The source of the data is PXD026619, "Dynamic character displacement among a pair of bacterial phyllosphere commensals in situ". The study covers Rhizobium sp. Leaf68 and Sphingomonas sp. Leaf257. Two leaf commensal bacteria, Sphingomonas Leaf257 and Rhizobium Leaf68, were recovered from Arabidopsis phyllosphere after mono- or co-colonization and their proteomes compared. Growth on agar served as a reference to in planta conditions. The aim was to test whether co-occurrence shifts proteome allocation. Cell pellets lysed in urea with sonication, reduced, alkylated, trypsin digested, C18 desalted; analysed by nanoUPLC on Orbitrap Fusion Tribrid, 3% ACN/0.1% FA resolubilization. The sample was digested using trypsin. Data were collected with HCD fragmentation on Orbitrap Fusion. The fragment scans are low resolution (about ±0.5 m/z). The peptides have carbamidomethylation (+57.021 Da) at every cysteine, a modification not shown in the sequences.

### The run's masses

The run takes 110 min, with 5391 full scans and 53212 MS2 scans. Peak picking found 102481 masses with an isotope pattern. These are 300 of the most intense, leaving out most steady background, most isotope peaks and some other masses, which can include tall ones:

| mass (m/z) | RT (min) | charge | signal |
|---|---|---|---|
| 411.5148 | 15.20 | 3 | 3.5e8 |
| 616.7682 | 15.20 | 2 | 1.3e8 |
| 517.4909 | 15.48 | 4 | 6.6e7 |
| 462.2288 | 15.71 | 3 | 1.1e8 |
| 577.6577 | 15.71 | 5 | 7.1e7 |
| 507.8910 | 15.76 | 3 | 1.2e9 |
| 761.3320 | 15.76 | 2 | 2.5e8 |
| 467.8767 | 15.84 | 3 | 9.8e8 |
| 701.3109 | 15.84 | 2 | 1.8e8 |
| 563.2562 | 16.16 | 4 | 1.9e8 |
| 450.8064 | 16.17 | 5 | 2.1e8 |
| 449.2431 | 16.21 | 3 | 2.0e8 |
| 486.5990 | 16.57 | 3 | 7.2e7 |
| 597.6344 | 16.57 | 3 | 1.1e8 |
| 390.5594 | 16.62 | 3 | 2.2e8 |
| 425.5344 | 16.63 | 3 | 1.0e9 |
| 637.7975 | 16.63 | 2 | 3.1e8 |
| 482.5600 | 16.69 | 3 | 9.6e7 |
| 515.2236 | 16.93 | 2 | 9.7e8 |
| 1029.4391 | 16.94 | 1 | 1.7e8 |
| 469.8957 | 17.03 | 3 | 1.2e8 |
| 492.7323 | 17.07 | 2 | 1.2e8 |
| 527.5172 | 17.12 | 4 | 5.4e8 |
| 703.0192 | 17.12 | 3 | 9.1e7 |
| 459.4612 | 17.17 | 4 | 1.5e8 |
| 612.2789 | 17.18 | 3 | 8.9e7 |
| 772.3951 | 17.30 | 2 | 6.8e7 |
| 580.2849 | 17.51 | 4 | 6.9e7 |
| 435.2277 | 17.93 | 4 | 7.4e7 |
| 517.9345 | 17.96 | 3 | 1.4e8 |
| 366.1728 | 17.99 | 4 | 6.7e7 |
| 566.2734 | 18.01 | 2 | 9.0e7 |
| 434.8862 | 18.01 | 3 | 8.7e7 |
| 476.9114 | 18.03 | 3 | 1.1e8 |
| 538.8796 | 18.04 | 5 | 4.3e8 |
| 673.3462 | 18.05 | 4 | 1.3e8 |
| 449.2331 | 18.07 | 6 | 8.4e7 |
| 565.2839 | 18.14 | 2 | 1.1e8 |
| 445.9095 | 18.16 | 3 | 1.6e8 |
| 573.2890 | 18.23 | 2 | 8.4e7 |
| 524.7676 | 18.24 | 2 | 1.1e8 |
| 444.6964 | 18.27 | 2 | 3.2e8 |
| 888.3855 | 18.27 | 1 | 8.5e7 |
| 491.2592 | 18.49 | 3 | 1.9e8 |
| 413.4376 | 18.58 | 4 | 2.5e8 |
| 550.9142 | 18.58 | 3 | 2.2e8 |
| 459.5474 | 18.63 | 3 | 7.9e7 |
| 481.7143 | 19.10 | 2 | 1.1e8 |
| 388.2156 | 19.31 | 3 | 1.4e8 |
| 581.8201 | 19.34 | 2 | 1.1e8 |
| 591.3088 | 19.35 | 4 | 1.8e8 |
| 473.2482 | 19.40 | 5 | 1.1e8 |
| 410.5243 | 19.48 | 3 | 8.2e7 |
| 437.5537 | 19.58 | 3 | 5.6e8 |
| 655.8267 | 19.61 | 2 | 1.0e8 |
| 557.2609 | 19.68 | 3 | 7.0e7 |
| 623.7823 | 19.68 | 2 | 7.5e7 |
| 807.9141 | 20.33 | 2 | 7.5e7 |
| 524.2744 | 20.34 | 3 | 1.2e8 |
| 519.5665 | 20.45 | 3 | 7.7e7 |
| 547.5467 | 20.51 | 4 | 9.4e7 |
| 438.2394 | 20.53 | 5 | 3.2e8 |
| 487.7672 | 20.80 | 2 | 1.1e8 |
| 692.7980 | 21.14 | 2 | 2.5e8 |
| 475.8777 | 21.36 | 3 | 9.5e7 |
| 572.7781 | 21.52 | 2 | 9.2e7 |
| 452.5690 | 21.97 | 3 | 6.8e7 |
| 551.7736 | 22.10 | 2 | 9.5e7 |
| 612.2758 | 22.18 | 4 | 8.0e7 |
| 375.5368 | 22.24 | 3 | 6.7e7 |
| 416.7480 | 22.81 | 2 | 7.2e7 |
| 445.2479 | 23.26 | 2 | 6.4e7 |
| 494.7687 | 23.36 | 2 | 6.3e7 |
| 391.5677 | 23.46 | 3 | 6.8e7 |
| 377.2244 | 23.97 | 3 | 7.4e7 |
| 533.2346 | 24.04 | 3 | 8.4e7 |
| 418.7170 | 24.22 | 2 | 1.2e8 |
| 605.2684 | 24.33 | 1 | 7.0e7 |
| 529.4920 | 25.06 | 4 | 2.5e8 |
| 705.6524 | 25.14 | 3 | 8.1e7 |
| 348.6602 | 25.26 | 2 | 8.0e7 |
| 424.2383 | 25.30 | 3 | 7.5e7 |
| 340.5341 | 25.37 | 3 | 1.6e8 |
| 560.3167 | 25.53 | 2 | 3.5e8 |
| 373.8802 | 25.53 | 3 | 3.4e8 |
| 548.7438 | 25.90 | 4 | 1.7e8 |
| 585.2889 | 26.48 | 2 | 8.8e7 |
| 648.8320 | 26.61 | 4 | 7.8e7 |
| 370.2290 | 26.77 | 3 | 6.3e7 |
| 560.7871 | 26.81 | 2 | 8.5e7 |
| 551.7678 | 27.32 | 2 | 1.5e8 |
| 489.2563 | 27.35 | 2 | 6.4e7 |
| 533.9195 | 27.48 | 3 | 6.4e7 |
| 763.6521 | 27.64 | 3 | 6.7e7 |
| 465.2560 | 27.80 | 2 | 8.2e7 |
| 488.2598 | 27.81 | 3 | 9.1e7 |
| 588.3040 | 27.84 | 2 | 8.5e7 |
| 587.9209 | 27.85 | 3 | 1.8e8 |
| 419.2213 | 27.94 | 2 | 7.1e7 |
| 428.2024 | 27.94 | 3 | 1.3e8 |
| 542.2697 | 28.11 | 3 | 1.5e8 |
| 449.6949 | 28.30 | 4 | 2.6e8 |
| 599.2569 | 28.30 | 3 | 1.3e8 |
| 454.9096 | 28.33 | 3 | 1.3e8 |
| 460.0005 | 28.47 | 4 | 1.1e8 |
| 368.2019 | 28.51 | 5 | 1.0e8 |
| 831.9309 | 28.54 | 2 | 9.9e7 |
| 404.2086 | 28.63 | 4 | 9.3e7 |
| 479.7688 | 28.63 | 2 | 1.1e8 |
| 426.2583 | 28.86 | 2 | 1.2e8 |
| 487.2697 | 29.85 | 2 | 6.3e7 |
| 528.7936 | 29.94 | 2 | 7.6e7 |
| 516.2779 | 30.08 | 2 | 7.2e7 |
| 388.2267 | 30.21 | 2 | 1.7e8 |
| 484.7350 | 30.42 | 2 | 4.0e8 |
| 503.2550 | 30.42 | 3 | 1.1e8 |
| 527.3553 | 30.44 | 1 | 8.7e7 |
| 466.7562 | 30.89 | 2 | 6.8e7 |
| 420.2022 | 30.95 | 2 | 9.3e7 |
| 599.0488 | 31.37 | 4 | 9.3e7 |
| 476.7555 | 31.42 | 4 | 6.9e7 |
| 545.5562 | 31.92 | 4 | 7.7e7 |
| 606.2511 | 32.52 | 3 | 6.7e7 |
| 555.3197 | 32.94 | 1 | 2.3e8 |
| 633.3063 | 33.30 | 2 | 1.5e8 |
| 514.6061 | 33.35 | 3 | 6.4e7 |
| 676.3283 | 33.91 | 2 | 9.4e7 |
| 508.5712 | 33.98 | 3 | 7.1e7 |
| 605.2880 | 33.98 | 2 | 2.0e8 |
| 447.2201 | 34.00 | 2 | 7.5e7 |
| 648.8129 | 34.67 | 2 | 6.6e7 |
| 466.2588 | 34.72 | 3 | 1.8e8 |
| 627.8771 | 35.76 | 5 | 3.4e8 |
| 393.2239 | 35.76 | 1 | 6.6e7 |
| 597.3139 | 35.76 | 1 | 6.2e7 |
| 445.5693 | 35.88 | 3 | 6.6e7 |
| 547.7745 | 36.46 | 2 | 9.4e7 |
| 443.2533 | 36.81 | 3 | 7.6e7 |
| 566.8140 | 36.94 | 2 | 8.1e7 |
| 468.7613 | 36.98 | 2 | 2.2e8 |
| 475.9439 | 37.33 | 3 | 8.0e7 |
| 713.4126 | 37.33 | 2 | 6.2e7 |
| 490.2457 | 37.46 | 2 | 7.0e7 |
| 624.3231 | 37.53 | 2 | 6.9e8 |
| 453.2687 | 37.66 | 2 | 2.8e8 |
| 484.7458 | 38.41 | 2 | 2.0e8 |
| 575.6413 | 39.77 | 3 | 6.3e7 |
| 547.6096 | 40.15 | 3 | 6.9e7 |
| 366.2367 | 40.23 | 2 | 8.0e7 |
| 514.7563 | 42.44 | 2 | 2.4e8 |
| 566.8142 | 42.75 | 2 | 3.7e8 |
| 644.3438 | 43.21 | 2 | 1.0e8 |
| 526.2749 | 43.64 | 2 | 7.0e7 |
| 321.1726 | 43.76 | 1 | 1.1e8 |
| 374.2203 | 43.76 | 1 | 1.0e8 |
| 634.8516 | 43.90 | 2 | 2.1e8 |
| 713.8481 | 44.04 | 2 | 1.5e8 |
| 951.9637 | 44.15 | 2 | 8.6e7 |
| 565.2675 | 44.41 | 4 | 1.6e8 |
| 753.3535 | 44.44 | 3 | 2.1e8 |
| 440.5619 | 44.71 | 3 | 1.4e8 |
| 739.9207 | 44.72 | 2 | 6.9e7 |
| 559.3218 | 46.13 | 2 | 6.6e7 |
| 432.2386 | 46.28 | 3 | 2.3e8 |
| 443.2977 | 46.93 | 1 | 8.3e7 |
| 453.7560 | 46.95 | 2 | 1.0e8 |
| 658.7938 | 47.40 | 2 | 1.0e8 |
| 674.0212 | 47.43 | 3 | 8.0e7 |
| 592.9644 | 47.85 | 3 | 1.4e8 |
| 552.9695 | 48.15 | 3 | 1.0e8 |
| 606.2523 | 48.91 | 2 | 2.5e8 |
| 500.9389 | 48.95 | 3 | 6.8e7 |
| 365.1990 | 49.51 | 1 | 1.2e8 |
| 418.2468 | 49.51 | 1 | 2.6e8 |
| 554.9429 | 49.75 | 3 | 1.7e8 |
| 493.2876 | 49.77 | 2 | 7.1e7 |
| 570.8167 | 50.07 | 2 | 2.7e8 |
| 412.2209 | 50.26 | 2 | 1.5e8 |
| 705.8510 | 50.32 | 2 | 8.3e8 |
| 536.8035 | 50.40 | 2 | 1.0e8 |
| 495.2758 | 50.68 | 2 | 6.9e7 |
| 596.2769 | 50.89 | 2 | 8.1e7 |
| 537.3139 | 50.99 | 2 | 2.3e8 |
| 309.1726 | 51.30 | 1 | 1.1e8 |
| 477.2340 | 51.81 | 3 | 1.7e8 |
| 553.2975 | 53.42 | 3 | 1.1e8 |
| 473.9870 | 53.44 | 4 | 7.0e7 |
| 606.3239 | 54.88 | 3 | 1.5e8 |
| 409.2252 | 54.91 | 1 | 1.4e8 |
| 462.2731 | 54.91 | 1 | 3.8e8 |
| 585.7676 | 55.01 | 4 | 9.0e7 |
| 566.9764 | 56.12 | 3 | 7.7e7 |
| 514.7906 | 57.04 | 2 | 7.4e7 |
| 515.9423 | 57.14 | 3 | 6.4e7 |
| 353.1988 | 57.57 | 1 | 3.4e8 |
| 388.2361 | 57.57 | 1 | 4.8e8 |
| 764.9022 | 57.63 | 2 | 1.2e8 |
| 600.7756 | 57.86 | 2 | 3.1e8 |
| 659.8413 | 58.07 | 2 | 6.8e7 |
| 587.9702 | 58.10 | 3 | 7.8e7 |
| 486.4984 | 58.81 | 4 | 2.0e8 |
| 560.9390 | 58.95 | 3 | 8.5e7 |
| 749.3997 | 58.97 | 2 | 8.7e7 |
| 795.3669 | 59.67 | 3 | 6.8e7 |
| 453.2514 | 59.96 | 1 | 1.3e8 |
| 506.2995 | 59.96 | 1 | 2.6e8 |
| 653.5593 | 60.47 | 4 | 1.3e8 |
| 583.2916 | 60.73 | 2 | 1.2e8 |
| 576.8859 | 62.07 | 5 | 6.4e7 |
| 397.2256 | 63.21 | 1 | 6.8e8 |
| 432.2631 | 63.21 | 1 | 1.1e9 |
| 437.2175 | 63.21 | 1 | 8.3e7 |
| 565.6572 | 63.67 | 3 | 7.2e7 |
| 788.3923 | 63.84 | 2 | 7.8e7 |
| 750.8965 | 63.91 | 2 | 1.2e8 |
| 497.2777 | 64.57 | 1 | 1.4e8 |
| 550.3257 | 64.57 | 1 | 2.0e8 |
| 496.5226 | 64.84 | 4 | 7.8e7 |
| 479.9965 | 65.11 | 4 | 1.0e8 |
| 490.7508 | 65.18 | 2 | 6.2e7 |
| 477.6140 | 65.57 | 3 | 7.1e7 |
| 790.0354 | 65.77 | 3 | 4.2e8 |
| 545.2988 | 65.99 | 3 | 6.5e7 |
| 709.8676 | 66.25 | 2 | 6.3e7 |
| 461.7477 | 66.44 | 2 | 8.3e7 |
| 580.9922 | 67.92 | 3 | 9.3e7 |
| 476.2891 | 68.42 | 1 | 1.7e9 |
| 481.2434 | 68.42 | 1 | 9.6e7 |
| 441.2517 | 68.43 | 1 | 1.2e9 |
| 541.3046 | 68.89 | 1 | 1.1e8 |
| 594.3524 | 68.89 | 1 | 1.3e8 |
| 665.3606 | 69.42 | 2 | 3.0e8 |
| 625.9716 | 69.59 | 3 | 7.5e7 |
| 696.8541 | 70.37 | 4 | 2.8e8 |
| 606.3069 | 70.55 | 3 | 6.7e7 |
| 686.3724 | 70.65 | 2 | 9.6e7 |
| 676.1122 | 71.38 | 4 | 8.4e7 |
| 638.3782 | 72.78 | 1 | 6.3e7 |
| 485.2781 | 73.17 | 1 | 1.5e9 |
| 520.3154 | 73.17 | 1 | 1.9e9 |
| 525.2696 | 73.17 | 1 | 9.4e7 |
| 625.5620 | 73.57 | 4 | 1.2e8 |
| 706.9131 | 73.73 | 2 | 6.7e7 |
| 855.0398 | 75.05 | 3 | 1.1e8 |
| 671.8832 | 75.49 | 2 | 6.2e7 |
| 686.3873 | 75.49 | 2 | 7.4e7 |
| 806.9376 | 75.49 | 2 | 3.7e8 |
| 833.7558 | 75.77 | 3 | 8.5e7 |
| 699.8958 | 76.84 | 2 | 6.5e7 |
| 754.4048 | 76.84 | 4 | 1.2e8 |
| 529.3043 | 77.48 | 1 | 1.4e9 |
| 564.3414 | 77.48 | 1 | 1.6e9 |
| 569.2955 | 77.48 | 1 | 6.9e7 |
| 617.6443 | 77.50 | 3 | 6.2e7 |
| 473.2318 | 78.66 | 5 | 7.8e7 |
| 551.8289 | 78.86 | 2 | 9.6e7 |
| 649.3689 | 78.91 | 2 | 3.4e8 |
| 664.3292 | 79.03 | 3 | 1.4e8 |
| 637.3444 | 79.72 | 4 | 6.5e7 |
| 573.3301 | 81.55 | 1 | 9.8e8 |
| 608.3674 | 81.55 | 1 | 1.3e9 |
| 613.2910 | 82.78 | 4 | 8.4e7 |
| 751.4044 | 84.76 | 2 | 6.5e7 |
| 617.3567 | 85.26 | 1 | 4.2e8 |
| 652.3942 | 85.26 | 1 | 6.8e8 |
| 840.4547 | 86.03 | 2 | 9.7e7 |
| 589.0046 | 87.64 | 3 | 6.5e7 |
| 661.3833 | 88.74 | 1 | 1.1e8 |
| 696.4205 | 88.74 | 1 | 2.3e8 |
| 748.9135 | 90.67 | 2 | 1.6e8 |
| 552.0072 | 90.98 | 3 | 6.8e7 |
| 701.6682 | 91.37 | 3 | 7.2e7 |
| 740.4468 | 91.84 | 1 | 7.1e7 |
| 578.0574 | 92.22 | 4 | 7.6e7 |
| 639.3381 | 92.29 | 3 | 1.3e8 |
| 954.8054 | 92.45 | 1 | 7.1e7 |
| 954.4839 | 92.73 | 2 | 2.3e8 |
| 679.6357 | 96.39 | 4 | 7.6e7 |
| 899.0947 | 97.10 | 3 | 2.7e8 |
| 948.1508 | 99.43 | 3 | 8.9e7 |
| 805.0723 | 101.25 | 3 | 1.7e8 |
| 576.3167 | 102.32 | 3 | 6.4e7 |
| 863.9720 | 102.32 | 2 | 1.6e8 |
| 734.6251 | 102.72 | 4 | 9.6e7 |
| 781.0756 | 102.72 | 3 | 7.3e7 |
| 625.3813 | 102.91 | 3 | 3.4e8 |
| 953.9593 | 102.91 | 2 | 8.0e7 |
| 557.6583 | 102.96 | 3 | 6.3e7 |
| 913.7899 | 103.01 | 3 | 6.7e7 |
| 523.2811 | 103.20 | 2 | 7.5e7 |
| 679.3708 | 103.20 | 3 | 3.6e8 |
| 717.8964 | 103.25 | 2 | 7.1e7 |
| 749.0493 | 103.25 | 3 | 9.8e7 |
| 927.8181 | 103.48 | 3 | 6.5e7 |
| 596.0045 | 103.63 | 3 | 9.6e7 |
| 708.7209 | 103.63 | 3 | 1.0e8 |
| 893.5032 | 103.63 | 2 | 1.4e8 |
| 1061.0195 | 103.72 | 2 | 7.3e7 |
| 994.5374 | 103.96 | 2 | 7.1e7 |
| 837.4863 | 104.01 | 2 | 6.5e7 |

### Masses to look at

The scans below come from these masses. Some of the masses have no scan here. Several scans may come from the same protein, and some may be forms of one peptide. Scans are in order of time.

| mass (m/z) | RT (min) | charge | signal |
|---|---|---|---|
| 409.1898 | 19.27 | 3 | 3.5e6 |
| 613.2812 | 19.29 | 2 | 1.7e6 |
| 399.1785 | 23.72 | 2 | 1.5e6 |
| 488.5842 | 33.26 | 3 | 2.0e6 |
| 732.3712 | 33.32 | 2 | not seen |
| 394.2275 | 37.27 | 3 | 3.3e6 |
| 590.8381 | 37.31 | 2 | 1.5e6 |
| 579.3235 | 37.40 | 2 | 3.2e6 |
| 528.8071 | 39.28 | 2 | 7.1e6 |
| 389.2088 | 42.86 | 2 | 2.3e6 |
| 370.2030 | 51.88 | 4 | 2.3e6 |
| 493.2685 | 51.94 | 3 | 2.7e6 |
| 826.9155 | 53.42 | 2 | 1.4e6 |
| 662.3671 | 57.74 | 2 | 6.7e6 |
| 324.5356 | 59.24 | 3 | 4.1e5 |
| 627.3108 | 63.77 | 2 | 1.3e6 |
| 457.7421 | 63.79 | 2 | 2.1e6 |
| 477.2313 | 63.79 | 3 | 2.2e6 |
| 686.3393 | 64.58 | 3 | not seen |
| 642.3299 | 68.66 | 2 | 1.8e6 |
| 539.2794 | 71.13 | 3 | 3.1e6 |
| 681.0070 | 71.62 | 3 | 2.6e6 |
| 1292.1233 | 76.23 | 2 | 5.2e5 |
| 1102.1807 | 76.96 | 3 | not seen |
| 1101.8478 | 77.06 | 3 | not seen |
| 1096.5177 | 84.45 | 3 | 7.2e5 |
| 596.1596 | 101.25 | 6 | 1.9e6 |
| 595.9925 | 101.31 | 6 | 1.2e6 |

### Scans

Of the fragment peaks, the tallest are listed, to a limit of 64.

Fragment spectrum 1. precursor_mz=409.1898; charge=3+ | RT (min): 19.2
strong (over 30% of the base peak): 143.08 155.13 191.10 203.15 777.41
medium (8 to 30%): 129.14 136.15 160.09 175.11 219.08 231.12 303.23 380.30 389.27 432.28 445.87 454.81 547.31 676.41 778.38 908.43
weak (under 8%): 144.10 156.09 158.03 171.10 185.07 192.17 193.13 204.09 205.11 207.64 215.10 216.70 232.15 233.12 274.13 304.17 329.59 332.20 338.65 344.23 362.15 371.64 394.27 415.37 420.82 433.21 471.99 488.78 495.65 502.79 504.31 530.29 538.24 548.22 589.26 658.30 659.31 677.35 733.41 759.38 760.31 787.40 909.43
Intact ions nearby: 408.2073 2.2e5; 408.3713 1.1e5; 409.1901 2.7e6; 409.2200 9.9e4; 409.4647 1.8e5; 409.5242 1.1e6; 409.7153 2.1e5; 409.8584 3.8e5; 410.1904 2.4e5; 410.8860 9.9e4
Leading candidate: SMVMTEDEKR, probability 99%
Fragment ions:
y1: 175.11
y2: 303.23
y3: 432.28
y4: 547.31
y5: 676.41
y5²⁺: 338.65
y6: 777.41
y6²⁺: 389.27
y7: 908.43
y7²⁺: 454.81
y8²⁺: 504.31
b2: 219.08
y4-NH3: 530.29
y5-H2O: 658.30
y6-H2O: 759.38
y7-H2O²⁺: 445.87
a2: 191.10
y6-H2O²⁺ or y9³⁺: 380.30
y3 iso1: 433.21
y4 iso1: 548.22
y5 iso1: 677.35
y6 iso1: 778.38
y7 iso1: 909.43

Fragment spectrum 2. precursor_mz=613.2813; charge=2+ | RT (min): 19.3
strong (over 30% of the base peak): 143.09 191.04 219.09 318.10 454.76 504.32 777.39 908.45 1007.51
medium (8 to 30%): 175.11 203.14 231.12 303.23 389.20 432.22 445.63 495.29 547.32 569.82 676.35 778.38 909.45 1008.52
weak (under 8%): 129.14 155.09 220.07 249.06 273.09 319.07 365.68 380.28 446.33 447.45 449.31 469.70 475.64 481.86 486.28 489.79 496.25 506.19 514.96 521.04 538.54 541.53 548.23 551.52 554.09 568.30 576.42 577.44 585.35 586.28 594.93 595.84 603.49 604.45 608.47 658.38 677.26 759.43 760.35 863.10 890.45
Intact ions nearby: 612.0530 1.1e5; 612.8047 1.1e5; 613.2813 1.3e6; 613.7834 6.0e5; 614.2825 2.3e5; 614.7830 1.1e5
Same neutral mass as scan 1, in a different charge state and at about the same time. Recurring here: scan 1's y3, y4, y5, y6, y6²⁺, y7, y7²⁺ and y8²⁺.
Leading candidate: SMVMTEDEKR, probability 99%
Fragment ions:
y1: 175.11
y2: 303.23
y3: 432.22
y4: 547.32
y5: 676.35
y6: 777.39
y6²⁺: 389.20
y7: 908.45
y7²⁺: 454.76
y8: 1007.51
y8²⁺: 504.32
y9²⁺: 569.82
b2: 219.09
b3: 318.10
b4: 449.31
y5-H2O: 658.38
y6-H2O: 759.43
y7-H2O: 890.45
y7-H2O²⁺: 445.63
y8-H2O²⁺: 495.29
a2: 191.04
y4 iso1: 548.23
y5 iso1: 677.26
y6 iso1: 778.38
y7 iso1: 909.45
y8 iso1: 1008.52

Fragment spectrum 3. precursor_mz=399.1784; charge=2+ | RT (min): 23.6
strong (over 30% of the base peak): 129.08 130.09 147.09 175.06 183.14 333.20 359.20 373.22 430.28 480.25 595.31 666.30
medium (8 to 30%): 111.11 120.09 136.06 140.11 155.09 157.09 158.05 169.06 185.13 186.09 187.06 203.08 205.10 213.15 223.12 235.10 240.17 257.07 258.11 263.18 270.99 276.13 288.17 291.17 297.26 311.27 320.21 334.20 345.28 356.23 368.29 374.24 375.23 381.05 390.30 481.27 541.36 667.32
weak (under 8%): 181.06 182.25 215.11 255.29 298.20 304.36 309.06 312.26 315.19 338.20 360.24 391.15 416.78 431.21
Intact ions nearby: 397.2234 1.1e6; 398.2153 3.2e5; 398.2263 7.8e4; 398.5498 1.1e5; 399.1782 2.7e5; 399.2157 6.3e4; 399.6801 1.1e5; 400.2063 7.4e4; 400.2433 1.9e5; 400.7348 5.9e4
Leading candidate: MADFGEK, probability 95%
Fragment ions:
y1: 147.09
y2: 276.13
y3: 333.20
y4: 480.25
y5: 595.31
y6: 666.30
b2: 203.08
y1-H2O: 129.08
y2-H2O: 258.11
y3-H2O: 315.19
b2-H2O: 185.13
a2: 175.06
precursor-H2O²⁺: 390.30
immonium F: 120.09
y4 iso1: 481.27
y6 iso1: 667.32

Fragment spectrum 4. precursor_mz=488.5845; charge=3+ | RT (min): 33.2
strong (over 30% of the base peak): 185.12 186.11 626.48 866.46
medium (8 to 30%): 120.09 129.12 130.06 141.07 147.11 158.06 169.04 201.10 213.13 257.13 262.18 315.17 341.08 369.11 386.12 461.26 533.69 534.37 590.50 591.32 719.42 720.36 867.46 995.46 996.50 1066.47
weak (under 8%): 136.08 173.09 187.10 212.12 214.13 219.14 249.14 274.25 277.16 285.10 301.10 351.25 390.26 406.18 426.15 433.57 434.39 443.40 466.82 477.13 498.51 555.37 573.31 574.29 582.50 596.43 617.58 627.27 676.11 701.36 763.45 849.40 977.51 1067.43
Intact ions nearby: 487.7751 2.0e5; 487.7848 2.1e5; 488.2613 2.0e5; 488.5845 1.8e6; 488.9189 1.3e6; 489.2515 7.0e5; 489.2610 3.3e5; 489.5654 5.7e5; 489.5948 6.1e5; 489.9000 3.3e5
Leading candidate: LVANAEFEEAKDK, probability 99%
Fragment ions:
y1: 147.11
y2: 262.18
y3: 390.26
y4: 461.26
y6: 719.42
y7: 866.46
y8: 995.46
y9: 1066.47
y9²⁺: 533.69
y11²⁺: 626.48
b2: 213.13
y1-H2O: 129.12
y5-NH3: 573.31
y6-H2O: 701.36
y7-NH3: 849.40
a2: 185.12
y5 or y10²⁺: 590.50
immonium F: 120.09
y7 iso1: 867.46
y8 iso1: 996.50
y9 iso1: 1067.43

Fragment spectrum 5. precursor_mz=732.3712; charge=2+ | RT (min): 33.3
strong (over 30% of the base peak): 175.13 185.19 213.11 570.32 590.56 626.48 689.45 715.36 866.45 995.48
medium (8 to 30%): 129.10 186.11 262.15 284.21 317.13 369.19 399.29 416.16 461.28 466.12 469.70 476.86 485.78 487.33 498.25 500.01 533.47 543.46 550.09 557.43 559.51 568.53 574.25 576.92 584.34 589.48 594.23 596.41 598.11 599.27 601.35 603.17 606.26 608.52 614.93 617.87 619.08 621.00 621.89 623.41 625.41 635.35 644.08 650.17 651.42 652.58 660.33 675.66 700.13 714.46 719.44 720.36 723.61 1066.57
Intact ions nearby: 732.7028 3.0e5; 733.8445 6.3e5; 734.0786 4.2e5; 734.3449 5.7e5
Same neutral mass as scan 4, in a different charge state and at about the same time. Shared peaks include scan 4's b2, y2, y4, y6, y7, y8, y9 and y11²⁺.
Leading candidate: LVANAEFEEAKDK, probability 99%
Fragment ions:
y2: 262.15
y4: 461.28
y6: 719.44
y7: 866.45
y8: 995.48
y8²⁺: 498.25
y9: 1066.57
y11²⁺: 626.48
b2: 213.11
b3: 284.21
y1-H2O: 129.10
a2: 185.19
y5 or y10²⁺: 590.56
precursor-H2O²⁺: 723.61

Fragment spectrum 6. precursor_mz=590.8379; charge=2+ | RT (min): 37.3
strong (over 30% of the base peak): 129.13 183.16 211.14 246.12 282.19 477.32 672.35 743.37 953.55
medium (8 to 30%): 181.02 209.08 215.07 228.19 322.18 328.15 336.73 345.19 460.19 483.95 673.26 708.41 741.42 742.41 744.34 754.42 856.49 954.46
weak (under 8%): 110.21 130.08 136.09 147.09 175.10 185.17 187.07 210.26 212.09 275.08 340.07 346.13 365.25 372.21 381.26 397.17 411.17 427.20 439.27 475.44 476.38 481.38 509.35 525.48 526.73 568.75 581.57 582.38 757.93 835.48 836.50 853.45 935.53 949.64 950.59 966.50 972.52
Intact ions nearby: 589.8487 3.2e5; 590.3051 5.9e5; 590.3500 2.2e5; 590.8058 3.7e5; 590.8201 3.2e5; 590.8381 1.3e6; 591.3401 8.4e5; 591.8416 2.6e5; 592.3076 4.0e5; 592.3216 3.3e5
Leading candidate: KVPLAPDVDAR, probability 98%
Fragment ions:
y1: 175.10
y2: 246.12
y4: 460.19
y6: 672.35
y6²⁺: 336.73
y7: 743.37
y7²⁺: 372.21
y8: 856.49
y9: 953.55
y9²⁺: 477.32
b2: 228.19
b5: 509.35
b2-NH3: 211.14
a5: 481.38
y6 iso1: 673.26
y7 iso1: 744.34
y9 iso1: 954.46

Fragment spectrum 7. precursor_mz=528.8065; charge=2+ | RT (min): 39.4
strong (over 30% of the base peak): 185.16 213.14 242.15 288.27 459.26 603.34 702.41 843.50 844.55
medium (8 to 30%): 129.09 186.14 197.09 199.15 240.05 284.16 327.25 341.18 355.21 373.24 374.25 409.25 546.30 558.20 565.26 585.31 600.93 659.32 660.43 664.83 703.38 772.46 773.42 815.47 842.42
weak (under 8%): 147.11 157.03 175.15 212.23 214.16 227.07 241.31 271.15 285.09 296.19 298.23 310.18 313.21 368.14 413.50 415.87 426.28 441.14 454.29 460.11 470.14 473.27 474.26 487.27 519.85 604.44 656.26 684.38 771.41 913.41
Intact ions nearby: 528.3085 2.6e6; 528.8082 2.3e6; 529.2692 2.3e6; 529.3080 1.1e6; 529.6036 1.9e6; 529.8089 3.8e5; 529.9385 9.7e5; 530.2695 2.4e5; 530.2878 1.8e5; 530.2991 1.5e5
Leading candidate: GALLVGSPGTGK, probability 99%
Fragment ions:
y1: 147.11
y5: 459.26
y6: 546.30
y7: 603.34
y8: 702.41
y9: 815.47
b2: 129.09
b3: 242.15
b4: 355.21
b5: 454.29
y7-H2O: 585.31
y8-H2O: 684.38
a4: 327.25
a5: 426.28
precursor-H2O²⁺: 519.85
y5 iso1: 460.11
y7 iso1: 604.44
y8 iso1: 703.38

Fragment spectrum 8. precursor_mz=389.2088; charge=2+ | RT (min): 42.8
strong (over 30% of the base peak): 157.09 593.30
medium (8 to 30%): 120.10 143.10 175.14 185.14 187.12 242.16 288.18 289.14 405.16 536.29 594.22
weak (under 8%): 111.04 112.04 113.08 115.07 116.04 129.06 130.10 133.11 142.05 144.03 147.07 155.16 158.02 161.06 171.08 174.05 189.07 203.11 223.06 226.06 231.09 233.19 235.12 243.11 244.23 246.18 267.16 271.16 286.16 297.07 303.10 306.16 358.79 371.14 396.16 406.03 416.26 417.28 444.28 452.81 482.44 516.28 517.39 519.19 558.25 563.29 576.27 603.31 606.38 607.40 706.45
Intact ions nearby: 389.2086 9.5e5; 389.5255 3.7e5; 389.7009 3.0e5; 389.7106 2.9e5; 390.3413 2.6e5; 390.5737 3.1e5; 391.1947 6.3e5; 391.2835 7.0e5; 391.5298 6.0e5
Leading candidate: ALGMVMR, probability 99%
Fragment ions:
y1: 175.14
y2: 306.16
y3: 405.16
y4: 536.29
y5: 593.30
y6: 706.45
b2: 185.14
b3: 242.16
b6: 603.31
y2-H2O: 288.18
y5-NH3: 576.27
a2 or y1-H2O: 157.09
y3 iso1: 406.03
y5 iso1: 594.22

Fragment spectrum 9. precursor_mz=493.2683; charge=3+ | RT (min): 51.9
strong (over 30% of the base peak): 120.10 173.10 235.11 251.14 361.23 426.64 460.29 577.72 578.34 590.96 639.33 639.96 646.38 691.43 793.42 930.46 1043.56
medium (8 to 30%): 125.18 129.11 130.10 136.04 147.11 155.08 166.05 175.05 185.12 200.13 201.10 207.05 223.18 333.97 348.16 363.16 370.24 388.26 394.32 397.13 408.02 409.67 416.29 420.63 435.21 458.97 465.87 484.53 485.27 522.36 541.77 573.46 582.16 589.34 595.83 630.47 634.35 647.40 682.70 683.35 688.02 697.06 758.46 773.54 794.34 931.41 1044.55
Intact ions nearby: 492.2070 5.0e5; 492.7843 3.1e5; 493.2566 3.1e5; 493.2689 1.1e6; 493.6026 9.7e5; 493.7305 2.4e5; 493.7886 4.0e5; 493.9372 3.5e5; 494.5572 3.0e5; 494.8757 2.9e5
Leading candidate: LSPHLHFGEVSVR, probability 99%
Fragment ions:
y1: 175.05
y3: 361.23
y4: 460.29
y5: 589.34
y6: 646.38
y7: 793.42
y7²⁺: 397.13
y8: 930.46
y8²⁺: 465.87
y9: 1043.56
y9²⁺: 522.36
y10²⁺: 590.96
y11²⁺: 639.33
y11³⁺: 426.64
y12²⁺: 683.35
b2: 201.10
b4: 435.21
y11-H2O²⁺: 630.47
a2: 173.10
immonium F: 120.10
y6 iso1: 647.40
y7 iso1: 794.34
y8 iso1: 931.41
y9 iso1: 1044.55

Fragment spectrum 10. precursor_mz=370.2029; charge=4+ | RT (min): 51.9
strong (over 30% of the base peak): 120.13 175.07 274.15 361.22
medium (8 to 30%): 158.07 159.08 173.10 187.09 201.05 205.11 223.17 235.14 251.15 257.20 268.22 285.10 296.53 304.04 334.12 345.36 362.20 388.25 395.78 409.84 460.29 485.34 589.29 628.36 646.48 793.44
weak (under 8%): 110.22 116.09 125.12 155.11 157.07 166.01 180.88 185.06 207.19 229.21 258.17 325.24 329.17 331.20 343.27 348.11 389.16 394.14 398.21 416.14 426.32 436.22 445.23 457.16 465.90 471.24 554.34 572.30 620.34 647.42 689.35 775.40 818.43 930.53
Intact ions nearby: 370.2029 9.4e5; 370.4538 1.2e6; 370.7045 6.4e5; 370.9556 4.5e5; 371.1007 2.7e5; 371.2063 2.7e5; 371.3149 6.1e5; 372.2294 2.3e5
The same neutral mass as scan 9, at another charge and at about the same time. Recurring here: that scan's y1, y3, y4, y5, y6, y7, y8 and y8²⁺.
Leading candidate: LSPHLHFGEVSVR, probability 99%
Fragment ions:
y1: 175.07
y2: 274.15
y3: 361.22
y4: 460.29
y5: 589.29
y6: 646.48
y7: 793.44
y8: 930.53
y8²⁺: 465.90
b2: 201.05
b8²⁺: 445.23
y1-H2O: 157.07
y1-NH3: 158.07
y2-NH3: 257.20
y5-NH3: 572.30
y6-H2O: 628.36
y7-H2O: 775.40
a2: 173.10
y7-H2O²⁺ or y10-H2O³⁺: 388.25
immonium H: 110.22
immonium F: 120.13
y3 iso1: 362.20
y6 iso1: 647.42

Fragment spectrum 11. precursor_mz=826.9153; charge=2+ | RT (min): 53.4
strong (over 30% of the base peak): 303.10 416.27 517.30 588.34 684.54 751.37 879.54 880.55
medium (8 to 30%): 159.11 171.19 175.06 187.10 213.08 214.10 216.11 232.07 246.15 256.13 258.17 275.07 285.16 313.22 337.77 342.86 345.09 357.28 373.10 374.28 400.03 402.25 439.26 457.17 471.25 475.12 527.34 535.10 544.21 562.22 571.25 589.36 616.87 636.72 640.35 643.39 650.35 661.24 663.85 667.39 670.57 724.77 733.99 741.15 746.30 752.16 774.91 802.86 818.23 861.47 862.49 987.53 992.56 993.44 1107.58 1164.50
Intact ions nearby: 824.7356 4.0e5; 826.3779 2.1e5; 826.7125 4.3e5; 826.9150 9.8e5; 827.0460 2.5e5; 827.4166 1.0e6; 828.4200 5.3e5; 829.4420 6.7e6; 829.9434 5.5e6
Leading candidate: VSSGASGDIQYATGLAR, probability 99%
Fragment ions:
y1: 175.06
y4: 416.27
y5: 517.30
y6: 588.34
y7: 751.37
y8: 879.54
y9: 992.56
y10: 1107.58
y11: 1164.50
y15²⁺: 733.99
b2: 187.10
b5: 402.25
b8: 661.24
y8-H2O: 861.47
b3-H2O: 256.13
b4-H2O: 313.22
b6-H2O: 471.25
a2: 159.11
a4: 303.10
a5: 374.28
y2 or a3: 246.15
y6 iso1: 589.36
y8 iso1: 880.55
y9 iso1: 993.44

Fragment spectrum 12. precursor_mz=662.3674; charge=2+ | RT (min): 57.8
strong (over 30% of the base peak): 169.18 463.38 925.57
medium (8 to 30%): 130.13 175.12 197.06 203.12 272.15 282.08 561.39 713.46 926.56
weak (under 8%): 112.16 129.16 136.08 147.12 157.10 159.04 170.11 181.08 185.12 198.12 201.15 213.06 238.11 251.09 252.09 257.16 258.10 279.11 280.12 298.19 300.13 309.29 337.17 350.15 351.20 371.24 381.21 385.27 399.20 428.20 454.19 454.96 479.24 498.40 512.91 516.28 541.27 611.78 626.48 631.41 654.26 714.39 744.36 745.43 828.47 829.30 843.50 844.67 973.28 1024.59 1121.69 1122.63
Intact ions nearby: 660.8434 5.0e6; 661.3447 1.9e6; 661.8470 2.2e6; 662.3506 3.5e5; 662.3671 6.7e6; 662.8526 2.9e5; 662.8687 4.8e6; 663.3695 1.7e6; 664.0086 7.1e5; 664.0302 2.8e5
Leading candidate: TTPVPDSQLIPR, probability 99%
Fragment ions:
y3: 385.27
y4: 498.40
y5: 626.48
y6: 713.46
y7: 828.47
y8: 925.57
y8²⁺: 463.38
y9²⁺: 512.91
y10: 1121.69
y10²⁺: 561.39
y11²⁺: 611.78
b2: 203.12
b3: 300.13
b4: 399.20
y1-H2O: 157.10
b2-H2O: 185.12
b3-H2O: 282.08
b4-H2O: 381.21
a4: 371.24
y1 or a2: 175.12
y2 or a3: 272.15
y6 iso1: 714.39
y7 iso1: 829.30
y8 iso1: 926.56
y10 iso1: 1122.63

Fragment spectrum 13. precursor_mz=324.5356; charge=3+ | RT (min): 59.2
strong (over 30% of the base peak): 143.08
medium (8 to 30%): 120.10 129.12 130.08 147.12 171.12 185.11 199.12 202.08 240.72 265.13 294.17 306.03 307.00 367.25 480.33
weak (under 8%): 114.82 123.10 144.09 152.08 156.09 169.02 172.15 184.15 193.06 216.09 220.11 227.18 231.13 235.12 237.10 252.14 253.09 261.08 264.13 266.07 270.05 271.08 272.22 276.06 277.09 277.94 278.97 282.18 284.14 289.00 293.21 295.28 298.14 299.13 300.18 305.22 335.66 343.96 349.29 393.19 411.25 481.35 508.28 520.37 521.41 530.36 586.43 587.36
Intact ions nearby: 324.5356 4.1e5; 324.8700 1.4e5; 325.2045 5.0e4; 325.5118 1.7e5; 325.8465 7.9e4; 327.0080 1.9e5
Leading candidate: unassigned

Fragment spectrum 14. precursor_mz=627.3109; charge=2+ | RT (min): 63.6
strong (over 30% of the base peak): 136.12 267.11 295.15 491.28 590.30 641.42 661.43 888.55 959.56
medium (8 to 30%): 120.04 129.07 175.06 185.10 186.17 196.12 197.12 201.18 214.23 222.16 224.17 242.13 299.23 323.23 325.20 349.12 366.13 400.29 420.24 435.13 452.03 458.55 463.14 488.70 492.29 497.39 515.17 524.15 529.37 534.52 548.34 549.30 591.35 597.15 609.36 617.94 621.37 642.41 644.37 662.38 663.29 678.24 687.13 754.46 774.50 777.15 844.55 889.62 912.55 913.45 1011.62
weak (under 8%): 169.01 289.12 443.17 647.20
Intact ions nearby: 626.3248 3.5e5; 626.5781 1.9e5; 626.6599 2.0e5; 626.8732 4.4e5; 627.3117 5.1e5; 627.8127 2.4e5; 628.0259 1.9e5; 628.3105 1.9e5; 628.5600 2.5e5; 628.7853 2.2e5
Leading candidate: MYANLAVAMGGR, probability 99%
Fragment ions:
y1: 175.06
y3: 289.12
y4: 420.24
y5: 491.28
y6: 590.30
y7: 661.43
y8: 774.50
y9: 888.55
y10: 959.56
b2: 295.15
b3: 366.13
y2-H2O: 214.23
y7-NH3: 644.37
b4-NH3: 463.14
b6-NH3: 647.20
a2: 267.11
immonium Y: 136.12
y5 iso1: 492.29
y6 iso1: 591.35
y7 iso1: 662.38
y9 iso1: 889.62

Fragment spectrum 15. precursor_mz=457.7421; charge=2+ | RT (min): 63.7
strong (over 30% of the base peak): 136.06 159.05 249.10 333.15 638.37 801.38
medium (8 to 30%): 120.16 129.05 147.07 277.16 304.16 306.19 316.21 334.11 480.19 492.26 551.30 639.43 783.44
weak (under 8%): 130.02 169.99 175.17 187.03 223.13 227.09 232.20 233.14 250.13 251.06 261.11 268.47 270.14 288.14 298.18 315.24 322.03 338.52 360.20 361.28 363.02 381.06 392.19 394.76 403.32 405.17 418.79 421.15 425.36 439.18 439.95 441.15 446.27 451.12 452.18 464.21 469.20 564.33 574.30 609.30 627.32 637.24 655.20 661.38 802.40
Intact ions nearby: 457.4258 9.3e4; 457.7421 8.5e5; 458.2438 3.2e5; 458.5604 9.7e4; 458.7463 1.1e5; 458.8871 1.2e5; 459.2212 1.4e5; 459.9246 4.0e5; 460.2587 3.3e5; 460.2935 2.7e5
Leading candidate: IYSAFWK, probability 98%
Fragment ions:
y1: 147.07
y2: 333.15
y3: 480.19
y4: 551.30
y5: 638.37
y6: 801.38
b2: 277.16
y1-H2O: 129.05
y2-H2O: 315.24
y2-NH3: 316.21
y6-H2O: 783.44
b5-H2O: 564.33
a2: 249.10
immonium F: 120.16
immonium Y: 136.06
immonium W: 159.05
y5 iso1: 639.43
y6 iso1: 802.40

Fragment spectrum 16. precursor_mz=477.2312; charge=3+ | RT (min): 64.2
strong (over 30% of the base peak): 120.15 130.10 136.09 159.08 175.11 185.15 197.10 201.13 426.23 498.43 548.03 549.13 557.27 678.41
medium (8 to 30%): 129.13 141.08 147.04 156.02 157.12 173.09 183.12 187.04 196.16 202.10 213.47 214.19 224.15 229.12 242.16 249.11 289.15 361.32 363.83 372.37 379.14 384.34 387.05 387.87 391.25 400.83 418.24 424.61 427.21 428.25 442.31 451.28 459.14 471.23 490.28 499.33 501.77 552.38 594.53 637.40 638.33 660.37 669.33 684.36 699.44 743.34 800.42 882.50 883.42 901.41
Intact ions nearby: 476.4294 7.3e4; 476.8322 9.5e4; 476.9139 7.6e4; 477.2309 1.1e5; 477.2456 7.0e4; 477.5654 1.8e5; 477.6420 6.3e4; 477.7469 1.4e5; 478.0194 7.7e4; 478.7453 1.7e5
Leading candidate: QLWTTGWMHNR, probability 99%
Fragment ions:
y1: 175.11
y2: 289.15
y3: 426.23
y4: 557.27
y5: 743.34
y5²⁺: 372.37
y6: 800.42
y6²⁺: 400.83
y7: 901.41
y7²⁺: 451.28
y8²⁺: 501.77
b2: 242.16
y1-H2O: 157.12
b2-H2O: 224.15
b6-H2O: 669.33
a2: 214.19
precursor-H2O³⁺: 471.23
immonium W: 159.08
y3 iso1: 427.21

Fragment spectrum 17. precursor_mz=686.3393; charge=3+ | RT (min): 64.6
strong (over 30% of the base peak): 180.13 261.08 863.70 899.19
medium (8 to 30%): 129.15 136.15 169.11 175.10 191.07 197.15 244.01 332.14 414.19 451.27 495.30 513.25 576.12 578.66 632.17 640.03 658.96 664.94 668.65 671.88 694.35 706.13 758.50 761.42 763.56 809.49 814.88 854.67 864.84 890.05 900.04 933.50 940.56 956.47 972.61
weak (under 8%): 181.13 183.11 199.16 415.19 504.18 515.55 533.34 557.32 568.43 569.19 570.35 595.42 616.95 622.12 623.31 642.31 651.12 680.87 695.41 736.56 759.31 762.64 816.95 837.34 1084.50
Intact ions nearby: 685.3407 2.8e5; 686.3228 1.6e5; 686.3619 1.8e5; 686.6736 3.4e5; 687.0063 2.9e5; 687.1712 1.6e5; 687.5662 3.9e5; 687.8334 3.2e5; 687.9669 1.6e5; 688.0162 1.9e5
Leading candidate: IM[Oxidation]APLSQSEKFDAGDYIR, probability 99%
Fragment ions:
y1: 175.10
y3: 451.27
y5: 623.31
y6: 694.35
y7: 809.49
y8: 956.47
y9: 1084.50
y13²⁺: 758.50
y14²⁺: 814.88
y15²⁺: 863.70
y15³⁺: 576.12
y16²⁺: 899.19
y17²⁺: 972.61
b2: 261.08
b3: 332.14
y16-H2O²⁺: 890.05
immonium Y: 136.15
y6 iso1: 695.41

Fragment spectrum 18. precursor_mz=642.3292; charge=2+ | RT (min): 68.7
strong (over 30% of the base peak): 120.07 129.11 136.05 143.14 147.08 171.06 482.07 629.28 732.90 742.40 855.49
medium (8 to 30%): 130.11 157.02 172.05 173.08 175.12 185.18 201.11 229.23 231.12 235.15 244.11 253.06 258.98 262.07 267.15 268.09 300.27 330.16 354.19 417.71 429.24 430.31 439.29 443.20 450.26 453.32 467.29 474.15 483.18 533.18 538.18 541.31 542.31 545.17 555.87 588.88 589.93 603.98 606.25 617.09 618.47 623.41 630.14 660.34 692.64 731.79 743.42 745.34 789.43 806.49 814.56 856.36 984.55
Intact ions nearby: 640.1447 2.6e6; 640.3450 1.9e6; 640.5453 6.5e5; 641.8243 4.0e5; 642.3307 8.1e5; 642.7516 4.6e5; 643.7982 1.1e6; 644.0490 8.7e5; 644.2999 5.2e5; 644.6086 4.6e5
Leading candidate: VAEELIFGYDK, probability 99%
Fragment ions:
y1: 147.08
y2: 262.07
y4: 482.07
y5: 629.28
y6: 742.40
y7: 855.49
y8: 984.55
b2: 171.06
b3: 300.27
b4: 429.24
y1-H2O: 129.11
y2-H2O: 244.11
a2: 143.14
immonium F: 120.07
immonium Y: 136.05
y5 iso1: 630.14
y6 iso1: 743.42
y7 iso1: 856.36

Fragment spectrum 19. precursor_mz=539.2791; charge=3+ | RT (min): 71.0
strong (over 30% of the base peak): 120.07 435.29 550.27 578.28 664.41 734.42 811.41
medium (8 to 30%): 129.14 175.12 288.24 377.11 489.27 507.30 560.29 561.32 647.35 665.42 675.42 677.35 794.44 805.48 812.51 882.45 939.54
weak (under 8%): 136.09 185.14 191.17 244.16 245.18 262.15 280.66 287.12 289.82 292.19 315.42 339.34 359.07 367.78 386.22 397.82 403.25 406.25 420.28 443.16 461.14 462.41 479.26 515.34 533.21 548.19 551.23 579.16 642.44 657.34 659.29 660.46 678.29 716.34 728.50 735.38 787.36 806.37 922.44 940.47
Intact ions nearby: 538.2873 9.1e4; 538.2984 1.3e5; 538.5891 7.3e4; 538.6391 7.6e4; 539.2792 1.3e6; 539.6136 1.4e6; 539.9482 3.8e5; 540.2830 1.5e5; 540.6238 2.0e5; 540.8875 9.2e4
Leading candidate: ALM[Oxidation]EDTGATTIHAIR, probability 75%
Fragment ions:
y1: 175.12
y2: 288.24
y7: 811.41
y7²⁺: 406.25
y8: 882.45
y9: 939.54
y11²⁺: 578.28
b2: 185.14
b4: 461.14
b6: 677.35
b7: 734.42
b7²⁺: 367.78
b8: 805.48
b8²⁺: 403.25
y4-NH3: 479.26
y7-NH3: 794.44
b6-H2O: 659.29
b8-H2O: 787.36
b6 iso1: 678.29
b7 iso1: 735.38
b8 iso1: 806.37
y7 iso1: 812.51
y9 iso1: 940.47

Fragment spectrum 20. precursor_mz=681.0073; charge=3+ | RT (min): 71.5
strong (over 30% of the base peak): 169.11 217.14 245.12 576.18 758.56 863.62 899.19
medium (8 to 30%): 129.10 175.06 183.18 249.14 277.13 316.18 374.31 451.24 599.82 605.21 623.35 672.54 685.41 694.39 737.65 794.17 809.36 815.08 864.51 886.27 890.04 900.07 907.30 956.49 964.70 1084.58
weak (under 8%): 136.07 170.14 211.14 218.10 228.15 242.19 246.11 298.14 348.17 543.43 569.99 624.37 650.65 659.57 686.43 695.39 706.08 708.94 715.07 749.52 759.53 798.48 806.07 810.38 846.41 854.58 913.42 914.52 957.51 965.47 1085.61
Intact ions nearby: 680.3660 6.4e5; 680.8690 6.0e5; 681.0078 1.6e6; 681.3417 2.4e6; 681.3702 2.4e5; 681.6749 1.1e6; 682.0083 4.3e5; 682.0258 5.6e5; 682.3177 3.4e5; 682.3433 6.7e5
Compared with scan 17, this peptide measures about 16.00 Da lighter. The peaks in common include that scan's y7, y8, y9, y13²⁺, y14²⁺, y15²⁺, y15³⁺ and y16²⁺. Moved by the same mass, divided by the ion's charge: that scan's b2 to 245.12, b3 to 316.18, y17²⁺ to 964.70.
Leading candidate: IMAPLSQSEKFDAGDYIR, probability 99%
Fragment ions:
y1: 175.06
y3: 451.24
y5: 623.35
y6: 694.39
y7: 809.36
y8: 956.49
y9: 1084.58
y12²⁺: 715.07
y13²⁺: 758.56
y14²⁺: 815.08
y15²⁺: 863.62
y15³⁺: 576.18
y16²⁺: 899.19
y16³⁺: 599.82
y17²⁺: 964.70
b2: 245.12
b3: 316.18
y5-H2O: 605.21
y16-H2O²⁺: 890.04
b3-H2O: 298.14
a2: 217.14
immonium Y: 136.07
y6 iso1: 695.39

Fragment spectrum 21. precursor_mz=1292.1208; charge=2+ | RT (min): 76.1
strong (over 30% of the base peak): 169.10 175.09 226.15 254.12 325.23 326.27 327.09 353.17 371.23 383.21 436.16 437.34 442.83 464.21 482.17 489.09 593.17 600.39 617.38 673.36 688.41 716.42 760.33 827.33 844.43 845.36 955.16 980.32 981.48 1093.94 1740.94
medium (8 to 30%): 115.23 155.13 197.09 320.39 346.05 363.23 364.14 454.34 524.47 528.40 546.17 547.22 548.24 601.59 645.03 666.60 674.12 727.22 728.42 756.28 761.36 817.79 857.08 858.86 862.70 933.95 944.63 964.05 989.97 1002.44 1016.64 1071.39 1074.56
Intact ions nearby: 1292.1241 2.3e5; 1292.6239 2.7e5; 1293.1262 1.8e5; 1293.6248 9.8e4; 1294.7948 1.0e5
Leading candidate: VGPVEYAQPEGESFLGYSSSQPVR, probability 99%
Fragment ions:
y1: 175.09
y3: 371.23
y6: 673.36
y7: 760.33
y9: 980.32
b3: 254.12
b4: 353.17
b5: 482.17
b6: 645.03
b7: 716.42
b8: 844.43
b5-H2O: 464.21
b8-NH3: 827.33
a3: 226.15
a4: 325.23
a5: 454.34
y7 iso1: 761.36
b8 iso1: 845.36
y9 iso1: 981.48

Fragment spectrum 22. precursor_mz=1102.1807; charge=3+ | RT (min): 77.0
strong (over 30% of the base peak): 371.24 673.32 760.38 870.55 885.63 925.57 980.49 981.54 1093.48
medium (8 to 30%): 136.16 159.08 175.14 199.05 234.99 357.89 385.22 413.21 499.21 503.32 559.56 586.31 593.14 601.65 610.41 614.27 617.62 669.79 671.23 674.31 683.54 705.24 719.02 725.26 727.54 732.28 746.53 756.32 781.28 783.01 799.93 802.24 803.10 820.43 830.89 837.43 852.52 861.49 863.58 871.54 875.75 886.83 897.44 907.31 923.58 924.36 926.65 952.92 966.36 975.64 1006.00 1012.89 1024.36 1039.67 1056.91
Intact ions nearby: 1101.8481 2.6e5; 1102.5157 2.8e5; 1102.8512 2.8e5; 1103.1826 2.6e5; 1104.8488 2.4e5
Leading candidate: WGM[Oxidation]SDKVGPVEYAQPEGESFLGYSSSQPVR picked at isotope +1, probability 95%
Fragment ions:
y1: 175.14
y3: 371.24
y4: 499.21
y5: 586.31
y6: 673.32
y7: 760.38
y8: 923.58
y9: 980.49
y10: 1093.48
y16²⁺: 870.55
b5: 593.14
b7: 820.43
b12²⁺: 683.54
b13²⁺: 719.02
b14²⁺: 783.01
b17²⁺: 924.36
y17-H2O²⁺: 925.57
immonium Y: 136.16
immonium W: 159.08
y6 iso1: 674.31
y9 iso1: 981.54

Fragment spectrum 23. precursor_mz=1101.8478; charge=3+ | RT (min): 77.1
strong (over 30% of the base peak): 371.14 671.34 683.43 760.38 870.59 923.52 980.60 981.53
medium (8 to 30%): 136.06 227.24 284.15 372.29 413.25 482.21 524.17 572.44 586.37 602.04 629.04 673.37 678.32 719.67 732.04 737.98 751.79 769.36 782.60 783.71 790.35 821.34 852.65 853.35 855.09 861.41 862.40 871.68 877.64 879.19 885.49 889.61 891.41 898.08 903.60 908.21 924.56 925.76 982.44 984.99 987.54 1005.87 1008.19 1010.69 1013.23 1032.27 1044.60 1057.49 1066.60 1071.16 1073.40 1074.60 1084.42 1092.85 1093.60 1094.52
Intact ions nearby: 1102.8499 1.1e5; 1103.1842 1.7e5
Relative to scan 21, the neutral mass is about 720.29 Da heavier. Shared peaks include scan 21's y3, y6, y7 and y9. Shifted by that mass: scan 21's b4 to 1073.40 (b10 here).
Leading candidate: WGM[Oxidation]SDKVGPVEYAQPEGESFLGYSSSQPVR, probability 90%
Fragment ions:
y3: 371.14
y5: 586.37
y6: 673.37
y7: 760.38
y8: 923.52
y9: 980.60
y10: 1093.60
y16²⁺: 870.59
b10: 1073.40
b11²⁺: 602.04
b12²⁺: 683.43
immonium Y: 136.06
y3 iso1: 372.29
y9 iso1: 981.53
b10 iso1: 1074.60
y10 iso1: 1094.52

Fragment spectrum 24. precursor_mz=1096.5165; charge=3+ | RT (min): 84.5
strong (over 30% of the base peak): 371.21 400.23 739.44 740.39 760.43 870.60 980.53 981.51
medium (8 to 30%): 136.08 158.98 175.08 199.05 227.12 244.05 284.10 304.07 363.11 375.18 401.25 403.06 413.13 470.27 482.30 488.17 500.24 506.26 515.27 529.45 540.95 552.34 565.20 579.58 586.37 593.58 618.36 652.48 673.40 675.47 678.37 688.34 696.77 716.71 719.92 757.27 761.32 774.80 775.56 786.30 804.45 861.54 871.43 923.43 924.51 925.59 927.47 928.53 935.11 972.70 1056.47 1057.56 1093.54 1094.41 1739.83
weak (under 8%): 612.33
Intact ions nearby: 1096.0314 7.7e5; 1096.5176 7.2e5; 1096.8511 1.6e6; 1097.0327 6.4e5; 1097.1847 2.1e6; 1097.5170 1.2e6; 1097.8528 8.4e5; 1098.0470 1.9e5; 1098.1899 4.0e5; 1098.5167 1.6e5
Compared with scan 23, this peptide measures about 15.99 Da lighter. Shared peaks include that scan's y3, y5, y6, y7, y8, y9, y10 and y16²⁺. Shifted by that mass, divided by the ion's charge: scan 23's b10 to 1057.56, b12²⁺ to 675.47.
Leading candidate: WGMSDKVGPVEYAQPEGESFLGYSSSQPVR, probability 99%
Fragment ions:
y1: 175.08
y3: 371.21
y5: 586.37
y6: 673.40
y7: 760.43
y8: 923.43
y9: 980.53
y10: 1093.54
y16: 1739.83
y16²⁺: 870.60
b2: 244.05
b3: 375.18
b7: 804.45
b7²⁺: 403.06
b10: 1057.56
b10²⁺: 529.45
b12²⁺: 675.47
b14²⁺: 774.80
y4-NH3: 482.30
y17-H2O²⁺: 925.59
b6-NH3: 688.34
b7-H2O: 786.30
b8 or y16-H2O²⁺: 861.54
immonium Y: 136.08
y7 iso1: 761.32
y8 iso1: 924.51
y9 iso1: 981.51
y10 iso1: 1094.41

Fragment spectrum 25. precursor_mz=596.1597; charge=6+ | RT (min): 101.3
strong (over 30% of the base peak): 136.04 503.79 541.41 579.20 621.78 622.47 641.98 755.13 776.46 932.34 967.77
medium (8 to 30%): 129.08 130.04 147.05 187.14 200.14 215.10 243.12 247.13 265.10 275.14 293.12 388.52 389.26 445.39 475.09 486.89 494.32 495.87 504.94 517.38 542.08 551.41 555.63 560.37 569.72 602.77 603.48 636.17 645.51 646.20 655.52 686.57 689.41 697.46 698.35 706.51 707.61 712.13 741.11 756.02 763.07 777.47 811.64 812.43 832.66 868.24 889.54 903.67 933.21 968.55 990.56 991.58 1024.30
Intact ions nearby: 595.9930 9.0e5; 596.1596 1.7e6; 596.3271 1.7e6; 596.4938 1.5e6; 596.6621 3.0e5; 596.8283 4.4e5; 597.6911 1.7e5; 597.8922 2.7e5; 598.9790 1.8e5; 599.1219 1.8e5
Leading candidate: AKHVLTEHVDQLHLLAGALLEYETLSGDEIKK picked at isotope +1, probability 99%
Fragment ions:
y1: 147.05
y2: 275.14
y4: 517.38
y6: 689.41
y7: 776.46
y8: 889.54
y8²⁺: 445.39
y9: 990.56
y9²⁺: 495.87
y10²⁺: 560.37
y11²⁺: 641.98
y12²⁺: 706.51
y13²⁺: 763.07
b2: 200.14
b12²⁺: 686.57
b13²⁺: 755.13
b14²⁺: 811.64
b15²⁺: 868.24
b16²⁺: 903.67
b17²⁺: 932.34
b17³⁺: 621.78
b18²⁺: 967.77
b19²⁺: 1024.30
immonium Y: 136.04
y7 iso1: 777.47
y9 iso1: 991.58

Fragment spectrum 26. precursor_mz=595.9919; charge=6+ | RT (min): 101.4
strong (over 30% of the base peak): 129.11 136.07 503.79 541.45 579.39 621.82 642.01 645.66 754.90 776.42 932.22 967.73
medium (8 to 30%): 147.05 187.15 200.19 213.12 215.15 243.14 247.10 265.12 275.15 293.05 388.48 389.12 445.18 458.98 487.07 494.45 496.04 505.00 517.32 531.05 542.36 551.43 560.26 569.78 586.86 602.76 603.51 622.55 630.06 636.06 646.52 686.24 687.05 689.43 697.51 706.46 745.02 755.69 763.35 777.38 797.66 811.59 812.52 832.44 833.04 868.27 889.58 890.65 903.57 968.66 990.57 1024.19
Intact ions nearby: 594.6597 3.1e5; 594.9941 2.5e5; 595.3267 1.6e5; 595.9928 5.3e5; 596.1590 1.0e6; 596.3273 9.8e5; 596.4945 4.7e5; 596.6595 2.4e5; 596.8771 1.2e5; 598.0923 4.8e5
Leading candidate: AKHVLTEHVDQLHLLAGALLEYETLSGDEIKK, probability 99%
Fragment ions:
y1: 147.05
y2: 275.15
y3: 388.48
y4: 517.32
y6: 689.43
y7: 776.42
y8: 889.58
y9: 990.57
y11²⁺: 642.01
y12²⁺: 706.46
b2: 200.19
b8²⁺: 458.98
b11²⁺: 630.06
b13²⁺: 754.90
b14²⁺: 811.59
b15²⁺: 868.27
b16²⁺: 903.57
b17²⁺: 932.22
b17³⁺: 621.82
b18²⁺: 967.73
b18³⁺: 645.66
b19²⁺: 1024.19
y1-H2O: 129.11
immonium Y: 136.07
y7 iso1: 777.38

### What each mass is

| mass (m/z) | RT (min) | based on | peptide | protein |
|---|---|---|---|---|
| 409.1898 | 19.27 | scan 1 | SMVMTEDEKR | a variant or close relative of ftsH |
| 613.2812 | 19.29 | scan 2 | SMVMTEDEKR | a variant or close relative of ftsH |
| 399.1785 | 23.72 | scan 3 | MADFGEK | DNA photolyase family protein (A0ABU5LLA2) |
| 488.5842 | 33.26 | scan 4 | LVANAEFEEAKDK | ftsH |
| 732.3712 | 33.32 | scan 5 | LVANAEFEEAKDK | ftsH |
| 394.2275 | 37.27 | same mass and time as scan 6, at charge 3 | KVPLAPDVDAR | ftsH |
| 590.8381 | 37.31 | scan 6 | KVPLAPDVDAR | ftsH |
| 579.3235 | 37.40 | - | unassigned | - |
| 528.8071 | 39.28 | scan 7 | GALLVGSPGTGK | ftsH |
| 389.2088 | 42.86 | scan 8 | ALGMVMR | ftsH |
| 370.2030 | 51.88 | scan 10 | LSPHLHFGEVSVR | DNA photolyase family protein (A0ABU5LLA2) |
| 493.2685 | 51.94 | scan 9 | LSPHLHFGEVSVR | DNA photolyase family protein (A0ABU5LLA2) |
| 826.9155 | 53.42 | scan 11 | VSSGASGDIQYATGLAR | ftsH |
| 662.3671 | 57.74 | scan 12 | TTPVPDSQLIPR | ftsH |
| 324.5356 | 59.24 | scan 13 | unassigned | - |
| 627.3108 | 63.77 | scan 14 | MYANLAVAMGGR | ftsH |
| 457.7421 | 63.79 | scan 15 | IYSAFWK | DNA photolyase family protein (A0ABU5LLA2) |
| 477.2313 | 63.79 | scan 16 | QLWTTGWMHNR | DNA photolyase family protein (A0ABU5LLA2) |
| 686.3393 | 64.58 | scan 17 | IM[Oxidation]APLSQSEKFDAGDYIR | DNA photolyase family protein (A0ABU5LLA2) |
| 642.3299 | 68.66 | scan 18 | VAEELIFGYDK | a variant or close relative of ftsH |
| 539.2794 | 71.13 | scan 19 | ALM[Oxidation]EDTGATTIHAIR (uncertain) | a variant or close relative of DNA photolyase family protein (A0ABU5LLA2), if the peptide is right |
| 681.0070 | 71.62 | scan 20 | IMAPLSQSEKFDAGDYIR | DNA photolyase family protein (A0ABU5LLA2) |
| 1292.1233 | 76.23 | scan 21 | VGPVEYAQPEGESFLGYSSSQPVR | ftsH |
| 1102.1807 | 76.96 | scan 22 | WGM[Oxidation]SDKVGPVEYAQPEGESFLGYSSSQPVR picked at isotope +1 | ftsH |
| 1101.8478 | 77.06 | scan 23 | WGM[Oxidation]SDKVGPVEYAQPEGESFLGYSSSQPVR | ftsH |
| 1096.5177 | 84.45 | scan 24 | WGMSDKVGPVEYAQPEGESFLGYSSSQPVR | ftsH |
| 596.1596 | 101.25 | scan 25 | AKHVLTEHVDQLHLLAGALLEYETLSGDEIKK picked at isotope +1 | ftsH |
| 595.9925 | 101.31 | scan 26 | AKHVLTEHVDQLHLLAGALLEYETLSGDEIKK | ftsH |

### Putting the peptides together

- Scans 1, 2, 4, 5, 6, 7, 8, 11, 12, 14, 18, 21, 22, 23, 24, 25 and 26: 12 peptides of ATP-dependent zinc metalloprotease FtsH (ftsH, A0ABU5LUE0, Sphingomonas sanguinis) or of its close relatives.
- Scans 3, 9, 10, 15, 16, 17 and 20: 5 peptides of DNA photolyase family protein (N4G62_01560, A0ABU5LLA2, Sphingomonas sanguinis). These scans cover residues 141-147, 208-214, 233-245, 323-333 and 389-406 of its 456 residues. Scan 19 may belong here too.